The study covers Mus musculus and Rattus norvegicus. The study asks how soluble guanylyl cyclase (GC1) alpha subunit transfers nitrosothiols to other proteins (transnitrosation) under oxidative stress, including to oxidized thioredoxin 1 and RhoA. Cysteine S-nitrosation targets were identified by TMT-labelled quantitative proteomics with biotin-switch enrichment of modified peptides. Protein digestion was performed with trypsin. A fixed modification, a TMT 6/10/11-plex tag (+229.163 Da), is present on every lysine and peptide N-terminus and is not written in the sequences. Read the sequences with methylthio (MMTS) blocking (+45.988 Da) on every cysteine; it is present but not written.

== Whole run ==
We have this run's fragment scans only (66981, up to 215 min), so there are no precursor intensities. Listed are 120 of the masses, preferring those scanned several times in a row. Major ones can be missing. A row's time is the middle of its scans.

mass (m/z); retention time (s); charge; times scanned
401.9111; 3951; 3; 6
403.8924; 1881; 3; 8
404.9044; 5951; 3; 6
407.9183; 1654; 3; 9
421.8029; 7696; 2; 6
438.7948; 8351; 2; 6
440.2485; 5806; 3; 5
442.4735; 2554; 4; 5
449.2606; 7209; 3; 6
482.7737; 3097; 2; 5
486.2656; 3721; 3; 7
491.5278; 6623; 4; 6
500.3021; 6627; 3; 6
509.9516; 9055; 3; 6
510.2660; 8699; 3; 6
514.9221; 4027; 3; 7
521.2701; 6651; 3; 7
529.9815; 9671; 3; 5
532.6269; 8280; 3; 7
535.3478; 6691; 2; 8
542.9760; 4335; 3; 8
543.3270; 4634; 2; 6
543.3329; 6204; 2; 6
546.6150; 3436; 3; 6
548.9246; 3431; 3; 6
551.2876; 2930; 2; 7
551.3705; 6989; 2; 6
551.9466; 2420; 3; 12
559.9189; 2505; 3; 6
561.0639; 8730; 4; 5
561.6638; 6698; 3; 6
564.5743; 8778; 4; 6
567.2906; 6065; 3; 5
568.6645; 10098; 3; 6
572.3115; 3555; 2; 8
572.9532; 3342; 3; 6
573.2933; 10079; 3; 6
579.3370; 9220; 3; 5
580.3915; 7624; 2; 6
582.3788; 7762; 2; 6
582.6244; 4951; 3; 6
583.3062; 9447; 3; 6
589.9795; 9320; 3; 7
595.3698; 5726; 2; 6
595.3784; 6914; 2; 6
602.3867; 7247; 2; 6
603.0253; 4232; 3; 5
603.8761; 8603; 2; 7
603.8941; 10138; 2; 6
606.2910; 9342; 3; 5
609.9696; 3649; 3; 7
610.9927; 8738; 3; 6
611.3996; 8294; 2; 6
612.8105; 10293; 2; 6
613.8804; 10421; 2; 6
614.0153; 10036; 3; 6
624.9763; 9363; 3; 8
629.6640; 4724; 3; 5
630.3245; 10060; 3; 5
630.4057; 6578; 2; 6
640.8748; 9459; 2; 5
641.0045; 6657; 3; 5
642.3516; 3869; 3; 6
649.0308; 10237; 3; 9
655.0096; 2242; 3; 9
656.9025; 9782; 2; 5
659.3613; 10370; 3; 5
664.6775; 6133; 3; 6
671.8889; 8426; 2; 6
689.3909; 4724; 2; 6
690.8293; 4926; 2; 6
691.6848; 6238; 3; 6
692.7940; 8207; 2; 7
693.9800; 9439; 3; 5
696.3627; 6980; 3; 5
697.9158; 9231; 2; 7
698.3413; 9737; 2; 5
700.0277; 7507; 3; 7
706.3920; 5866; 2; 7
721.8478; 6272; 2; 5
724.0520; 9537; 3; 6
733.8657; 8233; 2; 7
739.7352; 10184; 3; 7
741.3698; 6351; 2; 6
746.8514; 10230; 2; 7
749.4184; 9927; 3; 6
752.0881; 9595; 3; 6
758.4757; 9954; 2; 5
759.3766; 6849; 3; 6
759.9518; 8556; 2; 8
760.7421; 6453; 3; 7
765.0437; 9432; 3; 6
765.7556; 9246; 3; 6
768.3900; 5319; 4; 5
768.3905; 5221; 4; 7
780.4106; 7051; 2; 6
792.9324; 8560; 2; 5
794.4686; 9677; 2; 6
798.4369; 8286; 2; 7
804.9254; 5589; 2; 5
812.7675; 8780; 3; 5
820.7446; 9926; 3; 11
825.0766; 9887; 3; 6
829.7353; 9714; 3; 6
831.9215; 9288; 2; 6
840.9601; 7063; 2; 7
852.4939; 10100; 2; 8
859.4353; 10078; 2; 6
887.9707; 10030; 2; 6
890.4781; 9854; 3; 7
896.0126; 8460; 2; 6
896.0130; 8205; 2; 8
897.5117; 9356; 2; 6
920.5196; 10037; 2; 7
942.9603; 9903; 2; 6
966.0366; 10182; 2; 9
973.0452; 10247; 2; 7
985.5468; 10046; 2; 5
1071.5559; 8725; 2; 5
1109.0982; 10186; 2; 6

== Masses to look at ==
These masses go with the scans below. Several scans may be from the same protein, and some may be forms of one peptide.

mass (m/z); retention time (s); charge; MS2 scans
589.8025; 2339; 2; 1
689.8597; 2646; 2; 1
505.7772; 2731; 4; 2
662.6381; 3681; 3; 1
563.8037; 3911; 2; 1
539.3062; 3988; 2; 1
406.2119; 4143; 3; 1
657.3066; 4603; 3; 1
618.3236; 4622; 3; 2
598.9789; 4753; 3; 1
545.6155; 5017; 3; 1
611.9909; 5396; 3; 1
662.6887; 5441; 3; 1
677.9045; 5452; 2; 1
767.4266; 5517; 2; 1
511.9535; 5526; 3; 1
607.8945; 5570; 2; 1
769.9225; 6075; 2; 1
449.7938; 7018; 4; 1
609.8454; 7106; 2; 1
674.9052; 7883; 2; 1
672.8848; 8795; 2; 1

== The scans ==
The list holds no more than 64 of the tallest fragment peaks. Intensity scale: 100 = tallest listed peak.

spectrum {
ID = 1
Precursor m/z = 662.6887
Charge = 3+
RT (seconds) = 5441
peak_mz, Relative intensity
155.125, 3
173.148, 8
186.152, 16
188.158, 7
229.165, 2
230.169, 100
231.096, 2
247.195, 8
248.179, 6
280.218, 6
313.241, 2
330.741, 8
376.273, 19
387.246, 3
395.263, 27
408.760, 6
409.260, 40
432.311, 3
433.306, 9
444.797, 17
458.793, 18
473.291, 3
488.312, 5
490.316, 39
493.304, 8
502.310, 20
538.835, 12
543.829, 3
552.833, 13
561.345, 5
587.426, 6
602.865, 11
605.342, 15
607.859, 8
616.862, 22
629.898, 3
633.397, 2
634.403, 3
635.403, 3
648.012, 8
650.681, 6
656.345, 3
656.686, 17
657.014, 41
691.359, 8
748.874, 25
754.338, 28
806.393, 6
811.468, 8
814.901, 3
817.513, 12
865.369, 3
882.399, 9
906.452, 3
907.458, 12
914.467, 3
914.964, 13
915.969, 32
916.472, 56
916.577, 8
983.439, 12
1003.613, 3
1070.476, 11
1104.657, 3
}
Matches:
1. KTEVSTQCDNK 99%
Peaks accounted for: 230.169 is intact tag, 657.014 is prec-NH3 3+, 409.260 is b3 2+, 490.316 is y2, 754.338 is y4, 748.874 is b9 2+, 616.862 is b7 2+, 502.310 is b5 2+, 376.273 is y1, 458.793 is b4 2+, 656.686 is prec-H2O 3+, 605.342 is y3, 552.833 is b6 2+, 817.513 is b3, 983.439 is y6, 1070.476 is y7, 882.399 is y5, 493.304 is b5-H2O 2+, 607.859 is b7-H2O 2+, 691.359 is b8 2+, 916.577 is b4, 587.426 is b1, 865.369 is y5-NH3, 1104.657 is b6, 473.291 is y2-NH3, 543.829 is b6-H2O 2+, 1003.613 is b5, 231.096 is int. TE

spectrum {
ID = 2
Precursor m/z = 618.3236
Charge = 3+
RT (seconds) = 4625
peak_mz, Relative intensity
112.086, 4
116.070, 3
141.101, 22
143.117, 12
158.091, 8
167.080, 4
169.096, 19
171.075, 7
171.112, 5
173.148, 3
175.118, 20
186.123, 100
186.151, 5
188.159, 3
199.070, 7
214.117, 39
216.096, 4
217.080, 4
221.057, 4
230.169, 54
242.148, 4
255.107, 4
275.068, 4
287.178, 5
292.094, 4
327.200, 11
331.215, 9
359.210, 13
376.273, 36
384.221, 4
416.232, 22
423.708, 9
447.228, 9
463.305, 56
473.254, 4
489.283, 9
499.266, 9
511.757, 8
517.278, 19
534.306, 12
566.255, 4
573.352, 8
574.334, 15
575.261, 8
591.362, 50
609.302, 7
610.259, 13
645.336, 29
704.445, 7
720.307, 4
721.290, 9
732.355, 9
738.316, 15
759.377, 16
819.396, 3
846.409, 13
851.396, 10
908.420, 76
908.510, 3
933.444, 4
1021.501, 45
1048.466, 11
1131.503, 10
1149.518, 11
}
Matches:
1. EGTQNSSDTLQSK 99%
Peaks accounted for: 463.305 is y2, 230.169 is intact tag, 591.362 is y3, 376.273 is y1, 645.336 is b4, 416.232 is b2, 517.278 is b3, 759.377 is b5, 574.334 is y3-NH3, 359.210 is b1, 846.409 is b6, 1149.518 is b9, 1048.466 is b8, 1131.503 is b9-H2O, 499.266 is b3-H2O, 331.215 is a1, 489.283 is a3, 573.352 is y3-H2O, 704.445 is y4, 287.178 is y3-H2O 2+, 933.444 is b7

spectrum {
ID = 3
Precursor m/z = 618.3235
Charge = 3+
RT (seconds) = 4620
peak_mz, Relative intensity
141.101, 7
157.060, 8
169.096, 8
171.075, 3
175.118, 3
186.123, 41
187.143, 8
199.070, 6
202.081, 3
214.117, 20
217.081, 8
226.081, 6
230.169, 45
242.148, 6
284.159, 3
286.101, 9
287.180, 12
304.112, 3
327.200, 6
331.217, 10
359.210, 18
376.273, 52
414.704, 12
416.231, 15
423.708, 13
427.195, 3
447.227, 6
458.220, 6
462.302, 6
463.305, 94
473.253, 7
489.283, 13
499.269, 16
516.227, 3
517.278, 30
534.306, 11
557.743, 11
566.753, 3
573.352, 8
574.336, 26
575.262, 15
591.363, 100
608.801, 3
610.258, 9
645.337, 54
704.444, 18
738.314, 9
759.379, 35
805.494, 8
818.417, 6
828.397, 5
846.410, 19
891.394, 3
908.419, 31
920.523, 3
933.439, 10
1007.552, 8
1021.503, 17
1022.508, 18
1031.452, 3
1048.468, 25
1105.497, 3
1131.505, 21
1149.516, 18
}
Same precursor as scan 2 and at about the same time. Shared peaks include that scan's b6, b7, b8, b9, y1, y2, y3 and y4.
Matches:
1. EGTQNSSDTLQSK 99%
Peaks accounted for: 591.363 is y3, 463.305 is y2, 645.337 is b4, 376.273 is y1, 230.169 is intact tag, 759.379 is b5, 517.278 is b3, 574.336 is y3-NH3, 1048.468 is b8, 1131.505 is b9-H2O, 846.410 is b6, 359.210 is b1, 1149.516 is b9, 704.444 is y4, 499.269 is b3-H2O, 416.231 is b2, 489.283 is a3, 287.180 is y3-H2O 2+, 933.439 is b7, 331.217 is a1, 286.101 is int. SDT-H2O, 217.081 is int. DT, 573.352 is y3-H2O, 805.494 is y5, 1007.552 is y7, 199.070 is int. DT-H2O, 458.220 is int. DTLQ, 818.417 is a6, 242.148 is int. LQ, 828.397 is b6-H2O, 304.112 is int. SDT, 920.523 is y6, 202.081 is int. NS

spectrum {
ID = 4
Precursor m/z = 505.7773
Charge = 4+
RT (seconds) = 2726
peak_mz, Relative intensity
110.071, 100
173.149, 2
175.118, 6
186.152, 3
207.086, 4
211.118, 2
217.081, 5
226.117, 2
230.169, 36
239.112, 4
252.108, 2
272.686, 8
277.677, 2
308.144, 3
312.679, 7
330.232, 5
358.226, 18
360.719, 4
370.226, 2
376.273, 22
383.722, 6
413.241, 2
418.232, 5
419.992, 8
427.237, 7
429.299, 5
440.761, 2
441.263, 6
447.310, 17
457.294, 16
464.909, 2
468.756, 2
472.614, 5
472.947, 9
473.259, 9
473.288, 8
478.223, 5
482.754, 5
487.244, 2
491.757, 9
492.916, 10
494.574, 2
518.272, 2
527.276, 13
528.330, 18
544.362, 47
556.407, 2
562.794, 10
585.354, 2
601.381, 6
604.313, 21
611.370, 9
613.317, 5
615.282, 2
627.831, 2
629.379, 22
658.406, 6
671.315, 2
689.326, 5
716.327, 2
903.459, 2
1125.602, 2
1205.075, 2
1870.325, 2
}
Matches:
1. QVATHSEAATHNPAK 99%
Peaks accounted for: 110.071 is imm. H, 544.362 is y3, 230.169 is intact tag, 376.273 is y1, 629.379 is b4, 604.313 is b10-H2O 2+, 358.226 is b1, 528.330 is b3, 447.310 is y2, 457.294 is b2, 527.276 is b8 2+, 492.916 is b12 3+, 562.794 is b9 2+, 611.370 is b4-H2O, 491.757 is b7 2+, 272.686 is y3 2+, 427.237 is b6 2+, 383.722 is b5 2+, 658.406 is y4, 601.381 is a4, 429.299 is a2, 613.317 is b10 2+, 217.081 is int. SE, 482.754 is b7-H2O 2+, 330.232 is a1, 418.232 is b6-H2O 2+, 239.112 is int. TH, 252.108 is int. HN, 211.118 is int. TH-CO, 627.831 is y10 2+, 518.272 is b8-H2O 2+

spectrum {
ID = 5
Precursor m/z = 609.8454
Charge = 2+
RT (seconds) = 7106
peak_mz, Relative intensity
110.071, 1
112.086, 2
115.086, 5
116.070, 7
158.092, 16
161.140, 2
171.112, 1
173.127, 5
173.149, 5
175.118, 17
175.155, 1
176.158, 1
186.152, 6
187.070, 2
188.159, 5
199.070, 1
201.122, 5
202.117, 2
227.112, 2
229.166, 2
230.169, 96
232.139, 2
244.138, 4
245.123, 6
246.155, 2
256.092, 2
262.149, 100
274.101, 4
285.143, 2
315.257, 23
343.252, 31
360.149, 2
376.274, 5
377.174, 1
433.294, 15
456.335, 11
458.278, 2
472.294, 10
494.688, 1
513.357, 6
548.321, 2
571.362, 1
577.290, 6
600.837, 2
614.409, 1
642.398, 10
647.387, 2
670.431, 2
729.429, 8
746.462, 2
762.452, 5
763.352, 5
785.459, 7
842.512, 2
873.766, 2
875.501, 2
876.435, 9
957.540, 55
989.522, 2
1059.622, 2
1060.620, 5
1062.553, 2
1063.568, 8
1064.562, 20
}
Matches:
1. IIGESLDSR 99%
Peaks accounted for: 262.149 is y2, 230.169 is intact tag, 957.540 is b7, 343.252 is b1, 315.257 is a1, 175.118 is y1, 158.092 is y1-NH3, 456.335 is b2, 642.398 is b4, 876.435 is y8, 729.429 is b5, 513.357 is b3, 245.123 is y2-NH3, 577.290 is y5, 201.122 is int. SL, 173.127 is int. SL-CO, 763.352 is y7, 274.101 is int. GES, 244.138 is y2-H2O, 187.070 is int. GE, 600.837 is prec-H2O 2+, 112.086 is imm. R-NH3, 256.092 is int. GES-H2O, 842.512 is b6, 360.149 is y3-NH3, 171.112 is int. IG, 377.174 is y3

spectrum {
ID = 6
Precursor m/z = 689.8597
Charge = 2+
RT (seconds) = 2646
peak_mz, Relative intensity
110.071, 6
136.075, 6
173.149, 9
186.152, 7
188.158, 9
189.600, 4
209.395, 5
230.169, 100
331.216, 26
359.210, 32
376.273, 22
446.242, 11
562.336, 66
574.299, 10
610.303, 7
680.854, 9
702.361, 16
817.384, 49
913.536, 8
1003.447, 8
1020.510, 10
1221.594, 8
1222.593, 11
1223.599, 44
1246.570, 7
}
Matches:
1. ESQQDGEK 99%
Peaks accounted for: 230.169 is intact tag, 562.336 is y3, 817.384 is b5, 359.210 is b1, 331.216 is a1, 376.273 is y1, 702.361 is b4, 446.242 is b2, 574.299 is b3, 1020.510 is y7, 680.854 is prec-H2O 2+, 1003.447 is b7

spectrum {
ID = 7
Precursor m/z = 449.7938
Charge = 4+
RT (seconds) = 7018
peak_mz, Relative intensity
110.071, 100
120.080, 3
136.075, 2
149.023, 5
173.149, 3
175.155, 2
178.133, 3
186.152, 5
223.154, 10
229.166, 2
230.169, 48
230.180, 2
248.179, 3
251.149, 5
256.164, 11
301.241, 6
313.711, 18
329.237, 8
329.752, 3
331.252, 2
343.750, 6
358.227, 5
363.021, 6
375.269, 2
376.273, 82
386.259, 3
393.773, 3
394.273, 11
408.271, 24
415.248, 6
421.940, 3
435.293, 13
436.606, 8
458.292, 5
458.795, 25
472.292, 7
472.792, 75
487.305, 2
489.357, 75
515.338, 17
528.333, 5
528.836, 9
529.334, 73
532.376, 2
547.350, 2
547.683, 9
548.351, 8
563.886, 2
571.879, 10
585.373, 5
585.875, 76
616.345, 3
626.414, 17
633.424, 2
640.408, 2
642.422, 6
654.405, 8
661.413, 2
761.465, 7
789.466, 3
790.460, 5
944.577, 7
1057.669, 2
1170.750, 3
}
Matches:
1. VKEEIIHIK 99%
Peaks accounted for: 110.071 is imm. H, 376.273 is y1, 585.875 is b6 2+, 489.357 is y2, 472.792 is b4 2+, 529.334 is b5 2+, 230.169 is intact tag, 408.271 is b3 2+, 313.711 is y3 2+, 626.414 is y3, 223.154 is int. IH-CO, 329.237 is b1, 654.405 is b7 2+, 436.606 is b7 3+, 944.577 is b4, 343.750 is b2 2+, 301.241 is a1, 251.149 is int. IH, 1170.750 is b6, 616.345 is int. KEE, 487.305 is int. KE, 1057.669 is b5

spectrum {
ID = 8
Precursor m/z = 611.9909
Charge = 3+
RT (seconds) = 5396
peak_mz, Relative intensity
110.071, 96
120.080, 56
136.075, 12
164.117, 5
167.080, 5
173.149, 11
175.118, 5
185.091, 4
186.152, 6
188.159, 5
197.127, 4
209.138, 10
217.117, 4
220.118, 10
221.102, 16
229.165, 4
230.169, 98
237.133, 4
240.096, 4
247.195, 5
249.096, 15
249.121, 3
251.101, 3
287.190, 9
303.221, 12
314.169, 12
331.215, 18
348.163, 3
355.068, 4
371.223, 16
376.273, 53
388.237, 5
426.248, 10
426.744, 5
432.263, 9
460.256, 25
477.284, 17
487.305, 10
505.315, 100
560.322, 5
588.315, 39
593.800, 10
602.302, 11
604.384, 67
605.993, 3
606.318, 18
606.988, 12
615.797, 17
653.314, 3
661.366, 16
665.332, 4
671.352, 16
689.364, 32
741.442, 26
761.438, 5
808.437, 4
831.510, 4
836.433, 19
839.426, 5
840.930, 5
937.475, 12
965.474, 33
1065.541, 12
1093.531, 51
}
Matches:
1. TEQTFEQHVEK 99%
Peaks accounted for: 505.315 is y2, 230.169 is intact tag, 110.071 is imm. H, 604.384 is y3, 120.080 is imm. F, 376.273 is y1, 1093.531 is b7, 588.315 is b3, 965.474 is b6, 689.364 is b4, 741.442 is y4, 460.256 is b2, 836.433 is b5, 331.215 is b1, 606.318 is prec-NH3 3+, 615.797 is b8 2+, 671.352 is b4-H2O, 661.366 is a4, 371.223 is y4 2+, 937.475 is a6, 1065.541 is a7, 303.221 is a1, 426.248 is y5-H2O 2+, 209.138 is int. HV-CO, 487.305 is y2-H2O, 432.263 is a2, 426.744 is y5-NH3 2+, 560.322 is a3, 808.437 is a5, 237.133 is int. HV, 665.332 is b9 2+, 249.121 is int. TF, 605.993 is prec-H2O 3+

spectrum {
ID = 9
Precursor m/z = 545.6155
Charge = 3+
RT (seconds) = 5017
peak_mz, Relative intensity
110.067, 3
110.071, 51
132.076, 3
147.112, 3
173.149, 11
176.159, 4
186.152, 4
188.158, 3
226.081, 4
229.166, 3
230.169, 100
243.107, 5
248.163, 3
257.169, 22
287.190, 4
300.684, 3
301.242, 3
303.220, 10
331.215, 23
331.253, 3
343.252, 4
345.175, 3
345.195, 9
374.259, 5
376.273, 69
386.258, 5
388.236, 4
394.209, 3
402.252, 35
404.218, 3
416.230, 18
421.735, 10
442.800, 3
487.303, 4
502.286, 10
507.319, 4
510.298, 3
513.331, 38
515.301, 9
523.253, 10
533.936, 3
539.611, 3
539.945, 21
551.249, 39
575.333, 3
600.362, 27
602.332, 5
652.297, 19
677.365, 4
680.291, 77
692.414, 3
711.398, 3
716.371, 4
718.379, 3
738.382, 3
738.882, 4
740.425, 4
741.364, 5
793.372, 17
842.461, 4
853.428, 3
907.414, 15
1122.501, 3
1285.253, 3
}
Matches:
1. TACEINQSHK 99%
Peaks accounted for: 230.169 is intact tag, 680.291 is b4, 376.273 is y1, 110.071 is imm. H, 551.249 is b3, 513.331 is y2, 402.252 is b2, 600.362 is y3, 331.215 is b1, 257.169 is y2 2+, 652.297 is a4, 793.372 is b5, 907.414 is b6, 523.253 is a3, 421.735 is y5 2+, 303.220 is a1, 243.107 is int. NQ, 374.259 is a2, 842.461 is y5, 711.398 is y4-NH3, 300.684 is y3 2+, 1122.501 is b8, 539.611 is prec-H2O 3+

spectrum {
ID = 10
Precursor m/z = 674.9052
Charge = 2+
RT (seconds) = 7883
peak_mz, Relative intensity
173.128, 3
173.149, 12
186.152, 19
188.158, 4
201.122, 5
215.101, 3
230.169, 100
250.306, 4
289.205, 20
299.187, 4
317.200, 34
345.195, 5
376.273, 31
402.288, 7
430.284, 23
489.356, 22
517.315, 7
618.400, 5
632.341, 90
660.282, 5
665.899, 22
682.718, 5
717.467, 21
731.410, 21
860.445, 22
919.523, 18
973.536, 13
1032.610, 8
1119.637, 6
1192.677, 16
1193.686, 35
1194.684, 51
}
Matches:
1. SLSDVEIK 99%
Peaks accounted for: 230.169 is intact tag, 632.341 is b4, 317.200 is b1, 376.273 is y1, 430.284 is b2, 489.356 is y2, 860.445 is b6, 665.899 is prec-H2O 2+, 731.410 is b5, 717.467 is y4, 289.205 is a1, 919.523 is y6, 973.536 is b7, 1032.610 is y7, 517.315 is b3, 402.288 is a2, 201.122 is int. LS, 618.400 is y3, 173.128 is int. LS-CO, 215.101 is int. DV

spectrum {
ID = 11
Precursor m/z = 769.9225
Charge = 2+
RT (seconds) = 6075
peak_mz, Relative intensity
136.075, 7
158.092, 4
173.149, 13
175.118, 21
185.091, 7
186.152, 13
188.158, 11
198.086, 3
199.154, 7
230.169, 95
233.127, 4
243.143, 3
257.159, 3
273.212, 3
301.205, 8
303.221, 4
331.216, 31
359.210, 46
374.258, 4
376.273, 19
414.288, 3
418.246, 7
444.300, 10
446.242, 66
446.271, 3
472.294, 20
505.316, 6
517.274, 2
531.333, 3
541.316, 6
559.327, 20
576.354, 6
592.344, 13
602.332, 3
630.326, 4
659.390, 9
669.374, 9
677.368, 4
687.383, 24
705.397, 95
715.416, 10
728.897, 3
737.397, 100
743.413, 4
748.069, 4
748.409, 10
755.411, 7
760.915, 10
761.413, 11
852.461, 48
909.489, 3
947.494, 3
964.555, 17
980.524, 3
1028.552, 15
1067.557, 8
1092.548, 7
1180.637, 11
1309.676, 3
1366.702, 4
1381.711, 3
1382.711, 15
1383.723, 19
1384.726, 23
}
Matches:
1. ELSQPYSEK 99%
Peaks accounted for: 737.397 is y4-H2O, 230.169 is intact tag, 852.461 is y5, 359.210 is b1, 331.216 is a1, 687.383 is b4, 472.294 is b2, 559.327 is b3, 376.273 is y1, 592.344 is y3, 761.413 is prec-NH3 2+, 1180.637 is y8, 760.915 is prec-H2O 2+, 444.300 is a2, 659.390 is a4, 669.374 is b4-H2O, 1067.557 is y7, 136.075 is imm. Y, 755.411 is y4, 505.316 is y2, 541.316 is b3-H2O, 531.333 is a3, 980.524 is y6, 947.494 is b6

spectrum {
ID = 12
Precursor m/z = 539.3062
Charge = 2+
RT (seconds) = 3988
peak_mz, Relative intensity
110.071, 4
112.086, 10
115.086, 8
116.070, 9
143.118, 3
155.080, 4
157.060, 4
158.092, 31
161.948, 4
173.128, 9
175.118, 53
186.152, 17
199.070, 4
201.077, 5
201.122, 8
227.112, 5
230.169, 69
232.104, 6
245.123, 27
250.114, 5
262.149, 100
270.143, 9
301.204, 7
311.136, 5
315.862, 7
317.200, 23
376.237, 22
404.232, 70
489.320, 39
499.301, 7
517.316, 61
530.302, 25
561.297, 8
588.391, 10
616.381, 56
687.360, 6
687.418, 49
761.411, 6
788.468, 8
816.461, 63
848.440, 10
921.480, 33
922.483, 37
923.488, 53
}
Matches:
1. SSLVAESR 99%
Peaks accounted for: 262.149 is y2, 404.232 is b2, 230.169 is intact tag, 816.461 is b6, 517.316 is b3, 616.381 is b4, 175.118 is y1, 687.418 is b5, 489.320 is a3, 158.092 is y1-NH3, 245.123 is y2-NH3, 530.302 is prec-H2O 2+, 317.200 is b1, 376.237 is a2, 112.086 is imm. R-NH3, 588.391 is a4, 173.128 is int. SL-CO, 201.122 is int. SL, 788.468 is a6, 561.297 is y5, 499.301 is b3-H2O, 761.411 is y7

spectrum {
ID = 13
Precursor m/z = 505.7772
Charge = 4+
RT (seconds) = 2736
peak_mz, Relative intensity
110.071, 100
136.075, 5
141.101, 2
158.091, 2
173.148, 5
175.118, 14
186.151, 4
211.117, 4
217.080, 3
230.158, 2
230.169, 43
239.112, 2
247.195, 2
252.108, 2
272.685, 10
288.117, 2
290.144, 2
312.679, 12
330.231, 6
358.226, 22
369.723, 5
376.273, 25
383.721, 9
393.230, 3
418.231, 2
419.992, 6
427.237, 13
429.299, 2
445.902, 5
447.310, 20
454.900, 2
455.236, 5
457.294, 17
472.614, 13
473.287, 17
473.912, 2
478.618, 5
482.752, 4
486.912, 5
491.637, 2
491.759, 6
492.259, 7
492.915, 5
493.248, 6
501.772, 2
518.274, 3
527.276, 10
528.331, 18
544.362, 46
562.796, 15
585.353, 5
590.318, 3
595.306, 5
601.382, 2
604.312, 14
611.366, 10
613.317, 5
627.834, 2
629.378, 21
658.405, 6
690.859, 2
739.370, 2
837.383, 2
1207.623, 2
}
The same precursor as scan 4 and at about the same time. Recurring here: that scan's b10 2+, b12 3+, y1, y2, y3, y3 2+, y4 and y10 2+.
Matches:
1. QVATHSEAATHNPAK 99%
Peaks accounted for: 110.071 is imm. H, 544.362 is y3, 230.169 is intact tag, 376.273 is y1, 358.226 is b1, 629.378 is b4, 447.310 is y2, 528.331 is b3, 457.294 is b2, 562.796 is b9 2+, 604.312 is b10-H2O 2+, 427.237 is b6 2+, 611.366 is b4-H2O, 527.276 is b8 2+, 272.685 is y3 2+, 383.721 is b5 2+, 492.259 is b7 2+ iso1, 330.231 is a1, 493.248 is b12 3+ iso1, 658.405 is y4, 491.759 is b7 2+, 492.915 is b12 3+, 613.317 is b10 2+, 482.752 is b7-H2O 2+, 211.117 is int. TH-CO, 518.274 is b8-H2O 2+, 217.080 is int. SE, 418.231 is b6-H2O 2+, 239.112 is int. TH, 252.108 is int. HN, 454.900 is b11 3+, 429.299 is a2, 288.117 is int. SEA, 627.834 is y10 2+, 1207.623 is b10-H2O, 601.382 is a4

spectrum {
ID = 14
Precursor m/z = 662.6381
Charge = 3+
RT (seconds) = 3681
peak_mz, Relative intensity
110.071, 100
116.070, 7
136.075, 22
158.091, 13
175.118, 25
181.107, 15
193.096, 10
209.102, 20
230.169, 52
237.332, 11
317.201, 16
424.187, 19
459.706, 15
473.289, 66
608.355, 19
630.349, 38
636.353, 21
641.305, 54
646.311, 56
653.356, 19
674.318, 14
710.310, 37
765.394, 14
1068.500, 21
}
Matches:
1. SVGYETSDAHATEM[Oxidation]SR 99%
Peaks accounted for: 110.071 is imm. H, 473.289 is b3, 646.311 is y6-CH4SO, 641.305 is prec-CH4SO 3+, 230.169 is intact tag, 710.310 is y6, 175.118 is y1, 136.075 is imm. Y, 1068.500 is b8, 636.353 is b4, 209.102 is int. AH, 608.355 is a4, 424.187 is y7 2+, 317.201 is b1, 459.706 is y8 2+, 181.107 is int. AH-CO, 765.394 is b5, 674.318 is b11 2+, 158.091 is y1-NH3

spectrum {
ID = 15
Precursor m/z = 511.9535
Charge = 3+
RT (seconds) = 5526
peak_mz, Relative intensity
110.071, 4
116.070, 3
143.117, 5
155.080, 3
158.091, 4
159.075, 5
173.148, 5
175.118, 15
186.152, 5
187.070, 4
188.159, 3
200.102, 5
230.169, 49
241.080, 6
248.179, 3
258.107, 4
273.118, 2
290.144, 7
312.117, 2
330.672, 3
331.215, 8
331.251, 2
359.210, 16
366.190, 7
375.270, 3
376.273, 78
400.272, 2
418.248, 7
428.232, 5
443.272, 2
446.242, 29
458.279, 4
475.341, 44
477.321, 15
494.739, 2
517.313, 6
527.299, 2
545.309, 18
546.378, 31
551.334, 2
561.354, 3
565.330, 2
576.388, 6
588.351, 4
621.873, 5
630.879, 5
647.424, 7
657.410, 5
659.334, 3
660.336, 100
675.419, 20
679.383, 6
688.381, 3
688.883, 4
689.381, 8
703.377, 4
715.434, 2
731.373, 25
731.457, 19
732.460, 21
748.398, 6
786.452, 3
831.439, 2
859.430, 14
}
Matches:
1. ESVDAQEAVK 99%
Peaks accounted for: 660.336 is b4, 376.273 is y1, 230.169 is intact tag, 475.341 is y2, 546.378 is y3, 446.242 is b2, 731.373 is b5, 675.419 is y4, 545.309 is b3, 359.210 is b1, 859.430 is b6, 331.215 is a1, 418.248 is a2, 517.313 is a3, 200.102 is int. AQ, 159.075 is int. DA-CO, 428.232 is b2-H2O, 657.410 is y4-H2O, 258.107 is int. QE, 187.070 is int. DA, 703.377 is a5, 786.452 is y5-NH3, 527.299 is b3-H2O, 831.439 is a6

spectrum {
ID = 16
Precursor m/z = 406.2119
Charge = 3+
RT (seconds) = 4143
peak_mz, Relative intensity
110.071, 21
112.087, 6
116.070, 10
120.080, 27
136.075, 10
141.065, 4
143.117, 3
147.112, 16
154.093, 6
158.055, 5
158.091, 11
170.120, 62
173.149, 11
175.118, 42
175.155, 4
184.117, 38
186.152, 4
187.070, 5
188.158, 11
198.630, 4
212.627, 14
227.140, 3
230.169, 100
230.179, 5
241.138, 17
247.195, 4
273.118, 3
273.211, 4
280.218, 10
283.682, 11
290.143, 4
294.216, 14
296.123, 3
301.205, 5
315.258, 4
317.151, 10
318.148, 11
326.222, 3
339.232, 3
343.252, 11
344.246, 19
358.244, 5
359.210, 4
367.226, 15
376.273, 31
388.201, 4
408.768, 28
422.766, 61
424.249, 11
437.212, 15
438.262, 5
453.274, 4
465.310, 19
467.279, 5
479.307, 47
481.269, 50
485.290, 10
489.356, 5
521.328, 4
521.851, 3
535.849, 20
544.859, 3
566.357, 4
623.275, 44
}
Matches:
1. HGGLGEFDR 99%
Peaks accounted for: 230.169 is intact tag, 481.269 is b3, 623.275 is y5, 175.118 is y1, 184.117 is b1 2+, 120.080 is imm. F, 110.071 is imm. H, 241.138 is b3 2+, 367.226 is b1, 437.212 is y3, 212.627 is b2 2+, 424.249 is b2, 158.091 is y1-NH3, 112.087 is imm. R-NH3, 453.274 is a3, 290.143 is y2, 339.232 is a1, 273.118 is y2-NH3

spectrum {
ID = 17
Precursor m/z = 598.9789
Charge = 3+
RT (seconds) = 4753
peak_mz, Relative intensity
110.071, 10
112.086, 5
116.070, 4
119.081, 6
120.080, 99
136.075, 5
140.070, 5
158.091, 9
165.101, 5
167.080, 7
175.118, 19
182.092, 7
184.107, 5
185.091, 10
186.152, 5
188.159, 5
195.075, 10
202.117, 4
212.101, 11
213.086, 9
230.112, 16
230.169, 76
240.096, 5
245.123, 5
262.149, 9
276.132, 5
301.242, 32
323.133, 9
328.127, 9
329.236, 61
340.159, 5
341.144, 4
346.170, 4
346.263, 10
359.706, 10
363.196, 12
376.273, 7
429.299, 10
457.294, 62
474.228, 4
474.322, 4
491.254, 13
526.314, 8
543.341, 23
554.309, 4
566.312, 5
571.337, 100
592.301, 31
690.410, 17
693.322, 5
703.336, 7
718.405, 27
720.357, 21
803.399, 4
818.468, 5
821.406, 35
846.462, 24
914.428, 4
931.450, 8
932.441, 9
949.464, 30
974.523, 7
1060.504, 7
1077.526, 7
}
Matches:
1. VQNFQQTQTQTSR 99%
Peaks accounted for: 571.337 is b3, 120.080 is imm. F, 230.169 is intact tag, 457.294 is b2, 329.236 is b1, 821.406 is y7, 301.242 is a1, 592.301 is y5, 949.464 is y8, 718.405 is b4, 846.462 is b5, 543.341 is a3, 720.357 is y6, 175.118 is y1, 690.410 is a4, 230.112 is int. QT, 491.254 is y4, 363.196 is y3, 212.101 is int. QT-H2O, 429.299 is a2, 158.091 is y1-NH3, 932.441 is y8-NH3, 262.149 is y2, 931.450 is y8-H2O, 974.523 is b6, 1060.504 is y9-NH3, 1077.526 is y9, 703.336 is y6-NH3, 112.086 is imm. R-NH3, 245.123 is y2-NH3, 818.468 is a5, 276.132 is int. FQ, 803.399 is y7-H2O, 474.228 is y4-NH3, 554.309 is b3-NH3, 346.170 is y3-NH3, 202.117 is int. QT-CO

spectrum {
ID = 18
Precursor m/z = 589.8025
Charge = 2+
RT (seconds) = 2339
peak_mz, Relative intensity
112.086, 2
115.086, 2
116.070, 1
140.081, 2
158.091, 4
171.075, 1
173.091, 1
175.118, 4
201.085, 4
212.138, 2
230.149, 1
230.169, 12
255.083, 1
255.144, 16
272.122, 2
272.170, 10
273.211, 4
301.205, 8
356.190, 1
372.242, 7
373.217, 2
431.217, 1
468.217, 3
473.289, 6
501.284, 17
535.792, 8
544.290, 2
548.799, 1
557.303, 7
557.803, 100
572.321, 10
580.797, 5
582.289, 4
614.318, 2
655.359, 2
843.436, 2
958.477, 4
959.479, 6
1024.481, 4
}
Matches:
1. AAEAM[Oxidation]STPR 99%
Peaks accounted for: 557.803 is prec-CH4SO 2+, 501.284 is b3, 255.144 is y2-NH3, 230.169 is intact tag, 572.321 is b4, 272.170 is y2, 301.205 is b1, 372.242 is b2, 473.289 is a3, 580.797 is prec-H2O 2+, 175.118 is y1, 273.211 is a1, 158.091 is y1-NH3, 614.318 is y6-CH4SO, 373.217 is y3, 655.359 is b5-CH4SO, 112.086 is imm. R-NH3, 272.122 is int. AEA, 843.436 is b7-CH4SO, 356.190 is y3-NH3

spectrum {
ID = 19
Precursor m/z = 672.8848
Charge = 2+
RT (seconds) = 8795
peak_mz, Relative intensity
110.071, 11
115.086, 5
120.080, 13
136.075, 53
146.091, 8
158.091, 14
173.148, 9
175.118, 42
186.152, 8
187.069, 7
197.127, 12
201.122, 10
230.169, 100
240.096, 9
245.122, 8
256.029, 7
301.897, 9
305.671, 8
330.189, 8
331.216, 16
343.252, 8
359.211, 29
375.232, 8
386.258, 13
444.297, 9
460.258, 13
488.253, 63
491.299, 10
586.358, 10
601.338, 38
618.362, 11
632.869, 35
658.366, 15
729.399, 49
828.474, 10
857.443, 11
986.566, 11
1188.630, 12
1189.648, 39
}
Matches:
1. EELQQILSR 99%
Peaks accounted for: 230.169 is intact tag, 488.253 is b2, 729.399 is b4, 175.118 is y1, 601.338 is b3, 359.211 is b1, 331.216 is a1, 158.091 is y1-NH3, 460.258 is a2, 857.443 is b5, 986.566 is y8, 201.122 is int. LS, 375.232 is y3, 245.122 is y2-NH3

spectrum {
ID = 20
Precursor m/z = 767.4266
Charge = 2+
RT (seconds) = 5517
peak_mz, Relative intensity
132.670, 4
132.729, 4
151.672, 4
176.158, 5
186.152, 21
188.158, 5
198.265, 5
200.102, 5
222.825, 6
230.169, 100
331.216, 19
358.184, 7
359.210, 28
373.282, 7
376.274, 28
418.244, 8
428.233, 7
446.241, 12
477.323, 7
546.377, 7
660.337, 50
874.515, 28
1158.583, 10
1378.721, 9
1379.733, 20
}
Same neutral mass as scan 15, at another charge and at about the same time. Shared peaks include scan 15's b1, b2, b4, y1 and y3.
Matches:
1. ESVDAQEAVK 99%
Peaks accounted for: 230.169 is intact tag, 660.337 is b4, 874.515 is y6, 359.210 is b1, 376.274 is y1, 331.216 is a1, 446.241 is b2, 1158.583 is b9, 418.244 is a2, 546.377 is y3, 428.233 is b2-H2O, 200.102 is int. AQ

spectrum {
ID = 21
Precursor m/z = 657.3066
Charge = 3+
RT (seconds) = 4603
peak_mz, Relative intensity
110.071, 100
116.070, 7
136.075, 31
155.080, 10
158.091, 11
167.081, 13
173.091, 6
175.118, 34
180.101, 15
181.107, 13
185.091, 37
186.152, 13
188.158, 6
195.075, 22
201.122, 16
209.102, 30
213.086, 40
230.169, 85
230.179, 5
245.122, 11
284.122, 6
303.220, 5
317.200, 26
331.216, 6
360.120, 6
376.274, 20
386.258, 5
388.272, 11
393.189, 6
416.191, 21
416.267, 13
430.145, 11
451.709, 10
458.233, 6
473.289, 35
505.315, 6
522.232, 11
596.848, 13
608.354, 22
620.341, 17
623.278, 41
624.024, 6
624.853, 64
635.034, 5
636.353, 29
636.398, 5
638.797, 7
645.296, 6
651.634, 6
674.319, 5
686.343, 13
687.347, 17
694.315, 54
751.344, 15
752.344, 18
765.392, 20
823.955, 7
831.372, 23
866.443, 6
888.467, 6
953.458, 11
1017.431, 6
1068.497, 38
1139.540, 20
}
Against scan 14, this peptide measures about 15.99 Da lighter. The peaks in common include that scan's b1, b3, b4, b5, b8, b11 2+ and y1. Shifted by that mass, divided by the ion's charge: scan 14's y6 to 694.315, y7 2+ to 416.191, y8 2+ to 451.709.
Matches:
1. SVGYETSDAHATEMSR 99%
Peaks accounted for: 110.071 is imm. H, 230.169 is intact tag, 694.315 is y6, 623.278 is y5, 1068.497 is b8, 473.289 is b3, 175.118 is y1, 136.075 is imm. Y, 209.102 is int. AH, 636.353 is b4, 317.200 is b1, 831.372 is y7, 608.354 is a4, 416.191 is y7 2+, 765.392 is b5, 1139.540 is b9, 416.267 is b2, 181.107 is int. AH-CO, 158.091 is y1-NH3, 245.122 is y2-NH3, 522.232 is y4, 388.272 is a2, 451.709 is y8 2+, 155.080 is int. AT-H2O, 638.797 is b10 2+, 651.634 is prec-NH3 3+, 866.443 is b6, 1017.431 is y9, 393.189 is y3, 173.091 is int. AT, 674.319 is b11 2+

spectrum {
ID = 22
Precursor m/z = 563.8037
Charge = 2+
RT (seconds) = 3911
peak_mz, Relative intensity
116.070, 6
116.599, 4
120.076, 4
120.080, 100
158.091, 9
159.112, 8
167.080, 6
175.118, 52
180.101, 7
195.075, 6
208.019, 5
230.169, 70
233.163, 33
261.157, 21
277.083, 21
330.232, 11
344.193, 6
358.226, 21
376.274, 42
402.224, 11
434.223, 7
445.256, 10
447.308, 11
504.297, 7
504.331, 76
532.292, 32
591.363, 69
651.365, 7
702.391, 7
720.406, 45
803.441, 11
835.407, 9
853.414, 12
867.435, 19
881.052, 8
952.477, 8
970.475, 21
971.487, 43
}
Matches:
1. QSSFSSVR 60%
Peaks accounted for: 120.080 is imm. F, 230.169 is intact tag, 175.118 is y1, 532.292 is b3, 358.226 is b1, 853.414 is b6, 330.232 is a1, 445.256 is b2, 158.091 is y1-NH3, 835.407 is b6-H2O, 952.477 is b7, 504.297 is a3, 344.193 is y3-NH3

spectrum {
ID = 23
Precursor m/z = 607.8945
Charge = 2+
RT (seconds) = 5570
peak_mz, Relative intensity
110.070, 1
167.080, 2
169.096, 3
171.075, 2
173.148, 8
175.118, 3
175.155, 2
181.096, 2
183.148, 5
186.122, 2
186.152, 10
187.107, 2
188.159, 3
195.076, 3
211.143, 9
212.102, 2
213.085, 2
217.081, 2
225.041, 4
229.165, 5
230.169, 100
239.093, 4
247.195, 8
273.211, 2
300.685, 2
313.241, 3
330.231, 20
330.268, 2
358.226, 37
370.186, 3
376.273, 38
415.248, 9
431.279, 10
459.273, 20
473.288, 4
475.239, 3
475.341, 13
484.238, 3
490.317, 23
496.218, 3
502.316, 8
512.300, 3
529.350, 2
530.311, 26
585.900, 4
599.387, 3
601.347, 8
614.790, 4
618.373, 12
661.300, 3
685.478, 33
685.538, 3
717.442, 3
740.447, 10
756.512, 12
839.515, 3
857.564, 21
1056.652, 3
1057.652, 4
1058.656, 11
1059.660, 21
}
Matches:
1. QTAPLVK 99%
Peaks accounted for: 230.169 is intact tag, 376.273 is y1, 358.226 is b1, 685.478 is y4, 530.311 is b3, 857.564 is y6, 459.273 is b2, 330.231 is a1, 475.341 is y2, 756.512 is y5, 431.279 is a2, 740.447 is b5, 211.143 is int. PL, 502.316 is a3, 183.148 is int. PL-CO, 839.515 is b6, 599.387 is prec-NH3 2+, 169.096 is int. AP, 512.300 is b3-H2O

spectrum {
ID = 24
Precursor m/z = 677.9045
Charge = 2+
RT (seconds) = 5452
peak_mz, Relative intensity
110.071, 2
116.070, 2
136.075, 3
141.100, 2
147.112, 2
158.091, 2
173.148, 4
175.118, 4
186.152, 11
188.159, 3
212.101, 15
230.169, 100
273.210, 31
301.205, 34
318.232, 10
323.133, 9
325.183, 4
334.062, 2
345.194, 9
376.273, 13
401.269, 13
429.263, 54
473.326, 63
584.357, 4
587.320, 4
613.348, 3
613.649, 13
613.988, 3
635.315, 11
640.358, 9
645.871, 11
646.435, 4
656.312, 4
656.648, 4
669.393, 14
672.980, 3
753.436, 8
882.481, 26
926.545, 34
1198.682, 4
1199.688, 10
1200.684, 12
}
Matches:
1. AQPNLEPK 99%
Peaks accounted for: 230.169 is intact tag, 473.326 is y2, 429.263 is b2, 301.205 is b1, 926.545 is y6, 273.210 is a1, 882.481 is b6, 212.101 is int. PN, 669.393 is prec-NH3 2+, 401.269 is a2, 376.273 is y1, 640.358 is b4, 753.436 is b5, 584.357 is y3-H2O, 325.183 is int. PNL

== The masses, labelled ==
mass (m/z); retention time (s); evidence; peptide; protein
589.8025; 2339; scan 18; AAEAM[Oxidation]STPR; Xirp2
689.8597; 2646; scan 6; ESQQDGEK; Xirp2
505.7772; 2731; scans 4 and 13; QVATHSEAATHNPAK; Xirp2
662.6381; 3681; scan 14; SVGYETSDAHATEM[Oxidation]SR; Xirp2
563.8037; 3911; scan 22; QSSFSSVR (uncertain); Xirp2, if the peptide is right
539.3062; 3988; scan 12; SSLVAESR; Xirp2
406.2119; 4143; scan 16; HGGLGEFDR; Xirp2
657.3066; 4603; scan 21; SVGYETSDAHATEMSR; Xirp2
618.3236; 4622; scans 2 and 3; EGTQNSSDTLQSK; Xirp2
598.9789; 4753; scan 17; VQNFQQTQTQTSR; Xirp2
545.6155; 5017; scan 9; TACEINQSHK; Xirp2
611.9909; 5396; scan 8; TEQTFEQHVEK; Xirp2
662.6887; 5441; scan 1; KTEVSTQCDNK; Xirp2
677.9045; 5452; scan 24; AQPNLEPK; Xirp2
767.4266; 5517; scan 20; ESVDAQEAVK; Xirp2
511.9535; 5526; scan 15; ESVDAQEAVK; Xirp2
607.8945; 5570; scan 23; QTAPLVK; Xirp2
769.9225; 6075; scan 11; ELSQPYSEK; Xirp2
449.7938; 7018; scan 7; VKEEIIHIK; Xirp2
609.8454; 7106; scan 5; IIGESLDSR; Xirp2
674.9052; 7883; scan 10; SLSDVEIK; Xirp2
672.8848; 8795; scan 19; EELQQILSR; Xirp2

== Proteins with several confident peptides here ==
- Scans 1, 2, 3, 4, 5, 6, 7, 8, 9, 10, 11, 12, 13, 14, 15, 16, 17, 18, 19, 20, 21, 23 and 24: 19 peptides of Xin actin-binding repeat-containing protein 2 (Xirp2, Q71LX6, Rattus norvegicus). These scans cover residues 2209-2216, 2225-2232, 2273-2279, 2351-2359, 2367-2374, 2417-2439, 2443-2453, 2511-2521, 2562-2570, 2615-2636, 2641-2649, 2685-2692, 2705-2713, 2761-2769, 2836-2850, 3008-3017 and 3246-3261 of its 3302 residues. Scan 22 may belong here too.